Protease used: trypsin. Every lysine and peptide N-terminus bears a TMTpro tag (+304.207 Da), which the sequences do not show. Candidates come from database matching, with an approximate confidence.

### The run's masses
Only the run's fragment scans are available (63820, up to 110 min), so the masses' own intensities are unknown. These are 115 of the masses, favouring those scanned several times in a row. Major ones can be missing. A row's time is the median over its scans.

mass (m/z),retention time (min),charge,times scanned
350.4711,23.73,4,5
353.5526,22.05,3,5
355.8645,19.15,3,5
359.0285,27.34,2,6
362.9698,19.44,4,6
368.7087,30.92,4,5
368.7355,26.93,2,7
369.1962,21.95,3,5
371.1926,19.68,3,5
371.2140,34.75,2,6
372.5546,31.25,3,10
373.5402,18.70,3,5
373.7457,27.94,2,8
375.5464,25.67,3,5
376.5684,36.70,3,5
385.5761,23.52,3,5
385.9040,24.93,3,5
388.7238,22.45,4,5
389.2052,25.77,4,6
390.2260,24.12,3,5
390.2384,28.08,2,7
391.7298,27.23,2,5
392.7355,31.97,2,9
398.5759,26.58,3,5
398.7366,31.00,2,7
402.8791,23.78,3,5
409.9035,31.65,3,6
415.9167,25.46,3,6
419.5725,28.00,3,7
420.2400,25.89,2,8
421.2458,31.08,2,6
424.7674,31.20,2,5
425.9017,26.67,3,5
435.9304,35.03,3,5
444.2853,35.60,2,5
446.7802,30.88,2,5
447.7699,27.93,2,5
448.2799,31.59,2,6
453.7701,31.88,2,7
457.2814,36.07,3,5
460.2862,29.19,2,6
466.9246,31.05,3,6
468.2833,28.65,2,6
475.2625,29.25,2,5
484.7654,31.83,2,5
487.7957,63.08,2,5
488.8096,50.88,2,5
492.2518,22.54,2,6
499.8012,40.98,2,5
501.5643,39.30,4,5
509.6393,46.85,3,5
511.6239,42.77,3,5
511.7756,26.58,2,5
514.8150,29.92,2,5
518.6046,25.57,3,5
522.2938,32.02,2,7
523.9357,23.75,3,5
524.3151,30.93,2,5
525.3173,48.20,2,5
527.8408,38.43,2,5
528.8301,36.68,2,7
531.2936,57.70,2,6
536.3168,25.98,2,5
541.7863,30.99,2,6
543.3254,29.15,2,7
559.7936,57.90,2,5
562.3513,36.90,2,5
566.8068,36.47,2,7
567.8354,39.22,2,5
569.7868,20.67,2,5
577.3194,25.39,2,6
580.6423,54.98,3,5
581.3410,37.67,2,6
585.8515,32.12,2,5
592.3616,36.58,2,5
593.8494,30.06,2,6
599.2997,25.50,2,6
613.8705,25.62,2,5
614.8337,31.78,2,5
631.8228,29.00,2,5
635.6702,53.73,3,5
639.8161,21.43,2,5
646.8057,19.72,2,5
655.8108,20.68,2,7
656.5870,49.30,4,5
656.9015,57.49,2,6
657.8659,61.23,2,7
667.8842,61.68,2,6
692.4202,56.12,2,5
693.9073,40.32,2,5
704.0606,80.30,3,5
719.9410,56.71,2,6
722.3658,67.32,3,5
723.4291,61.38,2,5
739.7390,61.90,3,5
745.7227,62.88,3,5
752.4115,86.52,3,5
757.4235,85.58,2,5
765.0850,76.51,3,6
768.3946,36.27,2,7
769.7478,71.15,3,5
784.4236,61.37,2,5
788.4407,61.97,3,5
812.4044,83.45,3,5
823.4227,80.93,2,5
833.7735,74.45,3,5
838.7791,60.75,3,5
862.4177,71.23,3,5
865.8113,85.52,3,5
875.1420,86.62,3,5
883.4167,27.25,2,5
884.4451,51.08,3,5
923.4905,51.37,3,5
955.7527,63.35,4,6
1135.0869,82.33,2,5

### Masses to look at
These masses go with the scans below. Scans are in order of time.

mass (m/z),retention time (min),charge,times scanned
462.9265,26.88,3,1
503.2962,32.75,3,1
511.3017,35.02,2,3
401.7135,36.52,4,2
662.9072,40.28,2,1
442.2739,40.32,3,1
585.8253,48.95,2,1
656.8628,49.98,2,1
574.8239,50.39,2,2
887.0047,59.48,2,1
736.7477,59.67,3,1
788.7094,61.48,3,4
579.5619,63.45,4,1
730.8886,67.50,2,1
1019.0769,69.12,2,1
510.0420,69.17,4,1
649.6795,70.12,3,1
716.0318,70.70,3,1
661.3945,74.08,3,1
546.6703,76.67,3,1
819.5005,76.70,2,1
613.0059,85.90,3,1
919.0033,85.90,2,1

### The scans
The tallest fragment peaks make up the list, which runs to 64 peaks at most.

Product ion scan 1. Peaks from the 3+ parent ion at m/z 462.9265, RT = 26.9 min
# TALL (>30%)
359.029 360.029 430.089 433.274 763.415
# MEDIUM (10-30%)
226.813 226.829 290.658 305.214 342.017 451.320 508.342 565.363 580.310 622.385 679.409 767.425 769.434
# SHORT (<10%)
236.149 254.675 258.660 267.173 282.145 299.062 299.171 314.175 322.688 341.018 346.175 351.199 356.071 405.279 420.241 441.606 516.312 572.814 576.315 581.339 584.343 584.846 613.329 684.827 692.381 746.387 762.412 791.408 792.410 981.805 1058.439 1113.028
Identified fragments: 433.27 b(1), 622.39 y(4), 508.34 y(2), 580.31 b(2), 451.32 y(1), 679.41 y(5), 305.21 intact tag, 565.36 y(3), 254.68 y(2)(2+), 516.31 b(2)-CH4SO, 405.28 a(1)
Best match: QM[+15.9949]QGGGGK 0.99

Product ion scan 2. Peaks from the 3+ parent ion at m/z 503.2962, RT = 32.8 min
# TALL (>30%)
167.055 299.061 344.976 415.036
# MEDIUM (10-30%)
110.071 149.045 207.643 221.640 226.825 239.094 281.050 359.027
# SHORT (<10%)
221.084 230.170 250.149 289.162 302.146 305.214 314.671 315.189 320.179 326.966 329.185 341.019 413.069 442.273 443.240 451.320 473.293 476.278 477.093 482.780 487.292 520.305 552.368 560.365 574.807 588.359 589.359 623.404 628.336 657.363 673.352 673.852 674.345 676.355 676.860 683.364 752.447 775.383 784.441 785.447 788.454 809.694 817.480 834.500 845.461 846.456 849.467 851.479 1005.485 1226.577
Identified fragments: 110.07 imm H, 520.31 b(3), 329.19 b(4)(2+), 305.21 intact tag, 443.24 b(6)(2+), 451.32 y(1), 623.40 y(3), 752.45 y(4), 552.37 y(2), 657.36 b(4), 320.18 b(4)-H2O(2+)
Best match: GASHVEATK 0.90

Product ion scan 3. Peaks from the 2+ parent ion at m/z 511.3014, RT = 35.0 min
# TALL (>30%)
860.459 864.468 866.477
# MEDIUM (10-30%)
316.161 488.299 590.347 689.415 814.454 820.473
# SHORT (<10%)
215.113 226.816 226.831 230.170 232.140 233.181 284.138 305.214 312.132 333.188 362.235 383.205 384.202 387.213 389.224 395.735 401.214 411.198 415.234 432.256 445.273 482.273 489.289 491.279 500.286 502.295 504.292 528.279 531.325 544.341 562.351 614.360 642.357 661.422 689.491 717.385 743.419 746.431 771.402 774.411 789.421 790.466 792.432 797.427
Identified fragments: -
Best match: none found

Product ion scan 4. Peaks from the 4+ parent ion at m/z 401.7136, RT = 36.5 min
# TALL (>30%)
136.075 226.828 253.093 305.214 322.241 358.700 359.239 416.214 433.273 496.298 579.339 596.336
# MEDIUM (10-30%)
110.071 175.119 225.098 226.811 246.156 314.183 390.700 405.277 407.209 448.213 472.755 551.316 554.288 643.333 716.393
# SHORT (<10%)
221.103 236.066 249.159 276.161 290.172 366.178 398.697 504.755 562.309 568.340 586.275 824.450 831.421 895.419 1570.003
Identified fragments: 433.27 b(1), 136.08 imm Y, 579.34 y(5)-CH4SO, 496.30 y(4), 358.70 y(6)-CH4SO(2+), 305.21 intact tag, 253.09 int(DH), 359.24 y(3), 416.21 y(7)-CH4SO(2+), 596.34 b(2), 110.07 imm H, 246.16 y(2), 405.28 a(1), 472.76 y(8)-CH4SO(2+), 390.70 y(6)(2+), 716.39 y(6)-CH4SO, 175.12 y(1), 448.21 y(7)(2+), 225.10 int(DH-CO), 643.33 y(5), 568.34 a(2), 831.42 y(7)-CH4SO, 504.76 y(8)(2+), 366.18 int(LDH), 895.42 y(7), 824.45 b(4)
Best match: QYLDHM[+15.9949]HIAR 0.99

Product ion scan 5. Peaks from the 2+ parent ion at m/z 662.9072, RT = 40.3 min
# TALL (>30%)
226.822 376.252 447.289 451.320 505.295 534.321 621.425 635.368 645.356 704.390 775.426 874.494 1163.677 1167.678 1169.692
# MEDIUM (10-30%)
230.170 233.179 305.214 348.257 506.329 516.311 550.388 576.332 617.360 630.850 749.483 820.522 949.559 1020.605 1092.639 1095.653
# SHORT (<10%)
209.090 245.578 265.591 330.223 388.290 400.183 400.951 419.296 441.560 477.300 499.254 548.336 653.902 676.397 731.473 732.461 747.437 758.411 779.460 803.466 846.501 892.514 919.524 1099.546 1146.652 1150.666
Identified fragments: 376.25 b(1), 451.32 y(1), 775.43 b(5), 874.49 b(6), 704.39 b(4), 505.30 b(2), 621.43 y(3), 576.33 b(3), 550.39 y(2), 305.21 intact tag, 348.26 a(1), 949.56 y(6), 820.52 y(5), 749.48 y(4), 676.40 a(4), 846.50 a(6), 747.44 a(5), 732.46 y(4)-NH3, 477.30 a(2), 653.90 parent-H2O(2+), 548.34 a(3), 400.18 int(EAQA), 731.47 y(4)-H2O
Best match: AEAQAVK 0.99

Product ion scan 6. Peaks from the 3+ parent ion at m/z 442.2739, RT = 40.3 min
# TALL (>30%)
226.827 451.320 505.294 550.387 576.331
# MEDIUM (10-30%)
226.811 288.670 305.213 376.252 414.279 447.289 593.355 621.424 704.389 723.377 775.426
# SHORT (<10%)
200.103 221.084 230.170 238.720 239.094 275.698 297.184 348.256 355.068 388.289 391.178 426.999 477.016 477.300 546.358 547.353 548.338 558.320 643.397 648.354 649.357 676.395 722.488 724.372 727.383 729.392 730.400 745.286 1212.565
The same neutral mass as scan 5, at another charge and at about the same time. The peaks in common include that scan's b(1), b(2), b(3), b(4), b(5), y(1), y(2) and y(3).
Identified fragments: 451.32 y(1), 505.29 b(2), 576.33 b(3), 550.39 y(2), 704.39 b(4), 305.21 intact tag, 376.25 b(1), 621.42 y(3), 775.43 b(5), 676.40 a(4), 477.30 a(2), 548.34 a(3), 275.70 y(2)(2+), 558.32 b(3)-H2O, 348.26 a(1), 200.10 int(AQ)
Best match: AEAQAVK 0.99

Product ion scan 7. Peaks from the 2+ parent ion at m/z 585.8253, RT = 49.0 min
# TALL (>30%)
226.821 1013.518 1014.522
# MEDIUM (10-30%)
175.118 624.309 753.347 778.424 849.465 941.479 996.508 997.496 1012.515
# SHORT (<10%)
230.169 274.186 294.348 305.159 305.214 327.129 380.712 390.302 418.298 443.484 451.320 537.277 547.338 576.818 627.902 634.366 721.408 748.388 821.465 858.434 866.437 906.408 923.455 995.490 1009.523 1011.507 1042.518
Identified fragments: 849.47 b(6), 175.12 y(1), 624.31 y(6), 778.42 b(5), 753.35 y(7), 418.30 b(1), 305.16 y(2)-NH3, 547.34 b(2), 576.82 parent-H2O(2+), 305.21 intact tag, 821.47 a(6), 390.30 a(1), 721.41 b(4), 634.37 b(3), 537.28 y(5)
Best match: IESSGAFR 0.99

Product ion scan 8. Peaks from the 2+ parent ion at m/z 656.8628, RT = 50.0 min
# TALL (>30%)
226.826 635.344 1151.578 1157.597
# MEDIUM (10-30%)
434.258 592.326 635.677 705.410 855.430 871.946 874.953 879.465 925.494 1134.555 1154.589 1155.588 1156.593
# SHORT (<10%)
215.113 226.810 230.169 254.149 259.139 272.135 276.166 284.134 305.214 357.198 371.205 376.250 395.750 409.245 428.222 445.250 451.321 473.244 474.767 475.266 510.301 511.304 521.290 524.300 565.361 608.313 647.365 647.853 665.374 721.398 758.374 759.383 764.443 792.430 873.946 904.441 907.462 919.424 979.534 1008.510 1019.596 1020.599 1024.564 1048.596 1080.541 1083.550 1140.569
Identified fragments: 879.47 y(9), 705.41 b(4), 925.49 b(6), 592.33 b(3), 434.26 b(1), 272.14 y(3)-NH3, 445.25 y(5), 608.31 y(6), 305.21 intact tag, 1024.56 b(7), 647.85 parent-H2O(2+), 428.22 y(5)-NH3, 721.40 y(7), 792.43 y(8), 215.11 y(2)-NH3, 521.29 b(2), 371.21 y(4)-NH3
Best match: ESALYGVGGR 0.99

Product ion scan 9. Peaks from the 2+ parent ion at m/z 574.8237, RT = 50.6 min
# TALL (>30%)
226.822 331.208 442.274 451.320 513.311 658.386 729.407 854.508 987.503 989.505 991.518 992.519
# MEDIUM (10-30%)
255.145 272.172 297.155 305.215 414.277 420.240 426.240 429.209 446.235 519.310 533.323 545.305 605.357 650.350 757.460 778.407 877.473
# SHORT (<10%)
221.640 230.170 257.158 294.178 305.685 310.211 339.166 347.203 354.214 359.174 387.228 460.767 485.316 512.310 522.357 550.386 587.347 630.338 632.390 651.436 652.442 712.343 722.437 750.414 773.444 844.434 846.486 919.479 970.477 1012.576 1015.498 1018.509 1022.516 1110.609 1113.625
Identified fragments: 729.41 y(6), 778.41 b(4), 420.24 b(1), 255.15 y(2)-NH3, 650.35 b(3), 272.17 y(2), 519.31 b(2), 877.47 b(5), 305.22 intact tag, 359.17 int(VMQ), 750.41 a(4), 630.34 y(5), 354.21 y(3)-NH3
Best match: N[+0.9840]VMQVPR 0.98

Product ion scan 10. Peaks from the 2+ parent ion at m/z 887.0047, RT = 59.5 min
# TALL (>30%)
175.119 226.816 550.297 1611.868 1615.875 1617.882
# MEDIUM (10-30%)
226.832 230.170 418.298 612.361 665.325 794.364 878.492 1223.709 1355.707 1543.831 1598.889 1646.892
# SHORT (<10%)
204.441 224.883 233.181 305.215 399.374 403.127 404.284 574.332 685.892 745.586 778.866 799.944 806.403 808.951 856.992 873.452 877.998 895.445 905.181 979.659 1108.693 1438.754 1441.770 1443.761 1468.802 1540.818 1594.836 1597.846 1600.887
Identified fragments: 550.30 y(4), 175.12 y(1), 1223.71 b(5), 1598.89 b(8), 418.30 b(1), 878.49 parent-NH3(2+), 665.33 y(5), 794.36 y(6), 1355.71 y(8), 612.36 b(5)(2+), 305.22 intact tag, 799.94 b(8)(2+), 878.00 parent-H2O(2+), 1108.69 b(4), 685.89 b(6)(2+)
Best match: IKEEDFIDR 0.99

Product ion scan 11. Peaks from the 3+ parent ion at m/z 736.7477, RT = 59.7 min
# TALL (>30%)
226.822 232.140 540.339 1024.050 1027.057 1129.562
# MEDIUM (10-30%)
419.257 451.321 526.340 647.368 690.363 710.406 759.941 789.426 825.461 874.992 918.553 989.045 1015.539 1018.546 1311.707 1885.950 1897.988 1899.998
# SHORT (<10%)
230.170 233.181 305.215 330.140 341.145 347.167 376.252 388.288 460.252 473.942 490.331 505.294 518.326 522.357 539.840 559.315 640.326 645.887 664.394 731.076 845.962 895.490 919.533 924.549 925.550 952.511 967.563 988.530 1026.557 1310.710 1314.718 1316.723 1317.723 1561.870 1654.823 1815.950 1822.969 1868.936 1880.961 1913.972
Identified fragments: 232.14 y(2), 1129.56 y(10), 540.34 b(4)(2+), 759.94 b(8)(2+), 825.46 b(9)(2+), 989.05 b(12)(2+), 710.41 b(7)(2+), 647.37 b(3), 419.26 b(1), 789.43 y(7), 874.99 b(10)(2+), 690.36 y(6), 305.22 intact tag, 731.08 parent-NH3(3+), 559.32 y(5), 895.49 y(13)(2+), 518.33 b(2), 347.17 y(3), 845.96 y(12)(2+), 341.15 int(PNE), 460.25 y(4), 645.89 b(6)(2+), 330.14 y(3)-NH3, 490.33 a(2), 1561.87 y(11)
Best match: NVEKPNEVMVIDGR 0.99

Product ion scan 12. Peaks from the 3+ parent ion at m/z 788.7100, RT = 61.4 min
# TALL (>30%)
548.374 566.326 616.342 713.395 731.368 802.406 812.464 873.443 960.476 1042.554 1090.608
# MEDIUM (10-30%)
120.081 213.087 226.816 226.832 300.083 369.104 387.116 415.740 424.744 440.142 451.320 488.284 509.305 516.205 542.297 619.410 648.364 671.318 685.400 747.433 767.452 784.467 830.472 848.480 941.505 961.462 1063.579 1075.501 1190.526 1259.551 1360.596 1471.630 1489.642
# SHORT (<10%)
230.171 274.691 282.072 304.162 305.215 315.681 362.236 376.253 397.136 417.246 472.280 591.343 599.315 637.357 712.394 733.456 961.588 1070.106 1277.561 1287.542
Identified fragments: -
Best match: unidentified

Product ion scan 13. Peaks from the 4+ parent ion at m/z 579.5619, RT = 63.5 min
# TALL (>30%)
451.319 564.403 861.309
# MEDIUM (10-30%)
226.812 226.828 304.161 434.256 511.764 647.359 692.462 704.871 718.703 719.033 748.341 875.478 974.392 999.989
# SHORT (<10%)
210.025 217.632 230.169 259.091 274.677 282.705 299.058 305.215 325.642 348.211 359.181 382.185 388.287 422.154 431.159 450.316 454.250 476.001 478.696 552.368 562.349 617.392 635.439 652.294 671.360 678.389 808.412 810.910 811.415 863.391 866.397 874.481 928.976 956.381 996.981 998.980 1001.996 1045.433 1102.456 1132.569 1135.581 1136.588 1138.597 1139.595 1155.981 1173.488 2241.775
Identified fragments: 511.76 b(6)(2+), 304.16 y(2), 647.36 y(7)(2+), 704.87 y(8)(2+), 454.25 b(5)(2+), 671.36 b(11)(3+), 274.68 b(2)(2+), 811.42 y(10)(2+) M+1, 305.22 intact tag, 678.39 b(3)-NH3, 810.91 y(10)(2+), 348.21 b(3)(2+)
Best match: SRFPDDWKELEER 0.75

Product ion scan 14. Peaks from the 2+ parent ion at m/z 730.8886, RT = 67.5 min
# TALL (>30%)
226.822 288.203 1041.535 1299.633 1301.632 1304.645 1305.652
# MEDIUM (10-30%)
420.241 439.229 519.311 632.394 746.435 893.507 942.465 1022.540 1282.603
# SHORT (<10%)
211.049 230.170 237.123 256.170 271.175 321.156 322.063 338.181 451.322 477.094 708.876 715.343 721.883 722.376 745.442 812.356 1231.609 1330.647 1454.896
Identified fragments: 1041.54 y(8), 746.44 b(4), 519.31 b(2), 420.24 b(1), 632.39 b(3), 439.23 y(3), 942.47 y(7), 1022.54 b(6), 893.51 b(5), 812.36 y(6)-NH3, 715.34 y(5), 321.16 y(2)-NH3, 722.38 parent-NH3(2+), 721.88 parent-H2O(2+), 338.18 y(2)
Best match: DVINFETYR 0.99

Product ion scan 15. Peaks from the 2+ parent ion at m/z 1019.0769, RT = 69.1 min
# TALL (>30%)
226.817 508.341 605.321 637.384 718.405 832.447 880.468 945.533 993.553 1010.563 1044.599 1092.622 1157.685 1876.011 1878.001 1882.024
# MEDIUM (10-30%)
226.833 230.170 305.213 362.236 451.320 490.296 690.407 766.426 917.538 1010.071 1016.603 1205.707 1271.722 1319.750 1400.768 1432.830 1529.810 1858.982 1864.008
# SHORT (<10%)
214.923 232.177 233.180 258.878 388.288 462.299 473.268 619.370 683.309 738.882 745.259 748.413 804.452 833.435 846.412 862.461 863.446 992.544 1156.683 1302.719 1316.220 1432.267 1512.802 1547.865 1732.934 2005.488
Identified fragments: 605.32 b(3), 1044.60 b(7), 945.53 b(6), 993.55 y(6), 832.45 b(5), 508.34 y(2), 880.47 y(5), 1092.62 y(7), 1010.56 parent-NH3(2+), 718.41 b(4), 1157.69 b(8), 637.38 y(3), 451.32 y(1), 766.43 y(4), 1319.75 y(9), 490.30 b(2), 1271.72 b(9), 305.21 intact tag, 917.54 a(6), 1432.83 y(10), 1010.07 parent-H2O(2+), 1205.71 y(8), 1400.77 b(10), 1016.60 a(7), 362.24 b(1), 1529.81 b(11), 690.41 a(4), 804.45 a(5), 1302.72 y(9)-NH3, 863.45 y(5)-NH3, 619.37 y(3)-H2O, 1547.87 y(11), 462.30 a(2), 862.46 y(5)-H2O, 748.41 y(4)-H2O, 473.27 b(2)-NH3
Best match: GQDINLVLNEEGK 0.99

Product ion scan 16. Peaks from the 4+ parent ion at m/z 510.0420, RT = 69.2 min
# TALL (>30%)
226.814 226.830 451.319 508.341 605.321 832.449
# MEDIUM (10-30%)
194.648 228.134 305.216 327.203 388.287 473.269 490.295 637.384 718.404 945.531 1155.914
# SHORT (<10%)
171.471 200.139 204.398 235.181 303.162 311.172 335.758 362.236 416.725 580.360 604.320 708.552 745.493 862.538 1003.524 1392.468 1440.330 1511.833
Same neutral mass as scan 15, at another charge and at about the same time. Recurring here: scan 15's b(2), b(3), b(4), b(5), b(6), y(1), y(2) and y(3).
Identified fragments: 605.32 b(3), 508.34 y(2), 832.45 b(5), 451.32 y(1), 490.30 b(2), 228.13 int(IN), 473.27 b(2)-NH3, 327.20 int(NLV), 718.40 b(4), 637.38 y(3), 945.53 b(6), 305.22 intact tag, 200.14 int(IN-CO), 362.24 b(1)
Best match: GQDINLVLNEEGK 0.99

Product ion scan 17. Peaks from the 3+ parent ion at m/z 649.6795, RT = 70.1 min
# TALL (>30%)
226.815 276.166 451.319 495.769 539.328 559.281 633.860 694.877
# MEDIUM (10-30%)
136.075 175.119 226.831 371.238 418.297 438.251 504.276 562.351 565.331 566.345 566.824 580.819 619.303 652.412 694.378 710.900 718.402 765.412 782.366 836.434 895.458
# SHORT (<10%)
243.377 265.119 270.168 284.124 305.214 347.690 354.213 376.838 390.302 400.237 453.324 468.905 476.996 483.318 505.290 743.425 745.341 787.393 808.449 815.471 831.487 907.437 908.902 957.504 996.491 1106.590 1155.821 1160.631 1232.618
Identified fragments: 559.28 y(5), 276.17 y(2), 694.88 b(9)(2+), 495.77 b(5)(2+), 836.43 b(12)(2+), 175.12 y(1), 580.82 b(7)(2+), 438.25 b(4)(2+), 305.21 intact tag, 787.39 y(7), 1160.63 b(7), 957.50 y(9), 284.12 int(DPA)
Best match: RLWDDGIIDPADTR 0.40; else RIWDDGIIDPADTR 0.40
These differ only by I and L, which have the same mass.

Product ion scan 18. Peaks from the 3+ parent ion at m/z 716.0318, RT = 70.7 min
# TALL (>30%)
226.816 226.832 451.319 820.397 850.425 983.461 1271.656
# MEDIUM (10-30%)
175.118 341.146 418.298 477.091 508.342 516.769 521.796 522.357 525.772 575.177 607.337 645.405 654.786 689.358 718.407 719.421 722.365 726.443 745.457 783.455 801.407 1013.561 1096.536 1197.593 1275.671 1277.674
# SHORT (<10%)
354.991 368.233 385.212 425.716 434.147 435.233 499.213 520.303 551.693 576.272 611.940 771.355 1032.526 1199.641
Identified fragments: 850.43 b(5), 983.46 y(8), 820.40 y(7), 722.37 b(4), 175.12 y(1), 689.36 y(6), 1197.59 y(10), 607.34 b(3), 1096.54 y(9), 520.30 b(2), 576.27 y(5), 1032.53 b(7)-H2O
Best match: NTSDQVTIYMLEQSGR 0.99

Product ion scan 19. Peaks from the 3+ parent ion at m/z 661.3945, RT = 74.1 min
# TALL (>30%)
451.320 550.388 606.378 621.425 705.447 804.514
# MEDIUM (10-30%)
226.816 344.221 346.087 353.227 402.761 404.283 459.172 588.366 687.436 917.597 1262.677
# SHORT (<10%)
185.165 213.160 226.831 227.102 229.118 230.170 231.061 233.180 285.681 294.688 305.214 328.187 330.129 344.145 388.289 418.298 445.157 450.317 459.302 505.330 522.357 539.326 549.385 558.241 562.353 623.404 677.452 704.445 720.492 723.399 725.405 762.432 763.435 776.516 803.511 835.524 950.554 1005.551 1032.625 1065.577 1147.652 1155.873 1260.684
Identified fragments: 804.51 b(5), 451.32 y(1), 705.45 b(4), 621.43 y(3), 550.39 y(2), 606.38 b(3), 459.17 int(IDDD), 1262.68 b(9), 588.37 b(3)-H2O, 687.44 b(4)-H2O, 346.09 int(DDD), 404.28 b(1), 917.60 b(6), 720.49 y(4), 305.21 intact tag, 229.12 int(ID), 505.33 b(2), 344.15 int(IDD), 231.06 int(DD), 677.45 a(4), 1032.63 b(7), 835.52 y(5), 213.16 int(VI), 328.19 int(VID), 185.17 int(VI-CO), 445.16 int(DDDV), 776.52 a(5), 1065.58 y(7), 1147.65 b(8), 330.13 int(DDV), 950.55 y(6)
Best match: VTTVVIDDDVAVK 0.99

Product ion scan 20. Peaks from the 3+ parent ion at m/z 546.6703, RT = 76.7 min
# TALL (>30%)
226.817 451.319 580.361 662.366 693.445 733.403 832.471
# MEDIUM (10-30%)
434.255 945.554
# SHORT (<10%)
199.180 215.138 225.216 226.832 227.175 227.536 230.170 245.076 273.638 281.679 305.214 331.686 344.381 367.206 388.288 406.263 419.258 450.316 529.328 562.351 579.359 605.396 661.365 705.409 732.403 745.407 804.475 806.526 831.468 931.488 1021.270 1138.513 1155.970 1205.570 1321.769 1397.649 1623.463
Identified fragments: 733.40 b(4), 580.36 y(2), 832.47 b(5), 662.37 b(3), 451.32 y(1), 693.45 y(3), 945.55 b(6), 434.26 b(1), 804.48 a(5), 199.18 int(LI-CO), 562.35 y(2)-H2O, 806.53 y(4), 705.41 a(4), 305.21 intact tag, 281.68 y(2)-H2O(2+), 529.33 b(2)-H2O, 227.18 int(LI), 406.26 a(1)
Best match: EIDAVLIEK 0.99

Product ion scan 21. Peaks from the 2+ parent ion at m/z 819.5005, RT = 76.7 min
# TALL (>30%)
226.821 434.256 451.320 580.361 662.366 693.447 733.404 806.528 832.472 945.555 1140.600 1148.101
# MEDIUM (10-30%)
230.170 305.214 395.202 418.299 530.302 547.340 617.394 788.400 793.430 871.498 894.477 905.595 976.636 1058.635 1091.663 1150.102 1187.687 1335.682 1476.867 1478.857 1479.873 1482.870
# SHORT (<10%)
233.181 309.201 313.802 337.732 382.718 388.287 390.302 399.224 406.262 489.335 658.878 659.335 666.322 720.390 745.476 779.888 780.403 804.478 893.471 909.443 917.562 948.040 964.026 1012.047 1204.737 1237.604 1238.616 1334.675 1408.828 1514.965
Same neutral mass as scan 20, at another charge and at about the same time. The peaks in common include scan 20's b(3), b(4), b(5), b(6), y(1), y(2), y(3) and y(4).
Identified fragments: 832.47 b(5), 662.37 b(3), 945.56 b(6), 733.40 b(4), 434.26 b(1), 580.36 y(2), 451.32 y(1), 693.45 y(3), 806.53 y(4), 1058.64 b(7), 976.64 y(6), 1187.69 b(8), 1091.66 y(7), 305.21 intact tag, 547.34 b(2), 905.60 y(5), 1204.74 y(8), 399.22 int(IDAV), 804.48 a(5), 917.56 a(6), 406.26 a(1)
Best match: EIDAVLIEK 0.99
Another precursor seems to contribute: LAQM[+15.9949]EINPGGTLELGVDYGR (3+, m/z 818.43): 395.20 y(3), 489.34 b(2), 617.39 b(3), 666.32 y(6), 893.47 b(5)

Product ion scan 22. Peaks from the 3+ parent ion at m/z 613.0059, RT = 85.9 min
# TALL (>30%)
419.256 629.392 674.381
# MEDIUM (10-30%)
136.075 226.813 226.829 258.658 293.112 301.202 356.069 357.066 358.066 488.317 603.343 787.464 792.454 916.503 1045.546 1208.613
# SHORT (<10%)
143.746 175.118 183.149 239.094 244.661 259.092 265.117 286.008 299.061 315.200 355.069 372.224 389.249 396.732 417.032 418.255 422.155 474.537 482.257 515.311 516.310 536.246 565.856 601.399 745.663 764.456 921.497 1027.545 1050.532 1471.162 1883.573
Identified fragments: 419.26 b(1), 629.39 b(3), 674.38 y(6), 136.08 imm Y, 488.32 y(4), 787.46 y(7), 603.34 y(5), 916.50 y(8), 1045.55 y(9), 1208.61 y(10), 792.45 b(4), 293.11 int(YE), 601.40 a(3), 1050.53 b(6), 516.31 b(2), 389.25 y(3), 175.12 y(1), 259.09 int(EE), 921.50 b(5), 422.16 int(YEE), 764.46 a(4), 265.12 int(YE-CO), 1027.55 y(9)-H2O, 372.22 y(3)-NH3, 244.66 y(4)(2+)
Best match: NPLYEEIADVTIR 0.99

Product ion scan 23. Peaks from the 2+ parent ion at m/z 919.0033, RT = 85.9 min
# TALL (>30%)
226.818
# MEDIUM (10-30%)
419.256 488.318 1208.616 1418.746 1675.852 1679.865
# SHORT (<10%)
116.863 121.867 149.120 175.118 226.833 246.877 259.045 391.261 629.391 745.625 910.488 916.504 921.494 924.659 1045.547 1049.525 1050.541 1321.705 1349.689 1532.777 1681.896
The same neutral mass as scan 22, in a different charge state and at about the same time. Shared peaks include scan 22's b(3), b(5), b(6), y(1), y(4), y(8), y(9) and y(10).
Identified fragments: 1418.75 y(12), 419.26 b(1), 488.32 y(4), 1208.62 y(10), 1050.54 b(6), 1045.55 y(9), 910.49 parent-NH3(2+), 175.12 y(1), 916.50 y(8), 629.39 b(3), 921.49 b(5), 1321.71 y(11), 1349.69 b(9), 391.26 a(1), 1532.78 b(11)-NH3
Best match: NPLYEEIADVTIR 0.99

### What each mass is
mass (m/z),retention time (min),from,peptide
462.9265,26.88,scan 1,QM[+15.9949]QGGGGK
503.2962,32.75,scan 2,GASHVEATK
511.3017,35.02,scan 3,unknown
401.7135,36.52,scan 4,QYLDHM[+15.9949]HIAR
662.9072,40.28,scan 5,AEAQAVK
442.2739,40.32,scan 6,AEAQAVK
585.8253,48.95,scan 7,IESSGAFR
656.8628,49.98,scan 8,ESALYGVGGR
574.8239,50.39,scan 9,N[+0.9840]VMQVPR
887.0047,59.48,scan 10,IKEEDFIDR
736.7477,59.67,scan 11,NVEKPNEVMVIDGR
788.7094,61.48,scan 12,unknown
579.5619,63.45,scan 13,SRFPDDWKELEER (uncertain)
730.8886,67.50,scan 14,DVINFETYR
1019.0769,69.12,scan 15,GQDINLVLNEEGK
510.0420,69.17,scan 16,GQDINLVLNEEGK
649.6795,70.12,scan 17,RLWDDGIIDPADTR (only a guess)
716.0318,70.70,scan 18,NTSDQVTIYMLEQSGR
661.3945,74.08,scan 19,VTTVVIDDDVAVK
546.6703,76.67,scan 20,EIDAVLIEK
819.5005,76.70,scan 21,EIDAVLIEK
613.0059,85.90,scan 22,NPLYEEIADVTIR
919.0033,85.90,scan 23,NPLYEEIADVTIR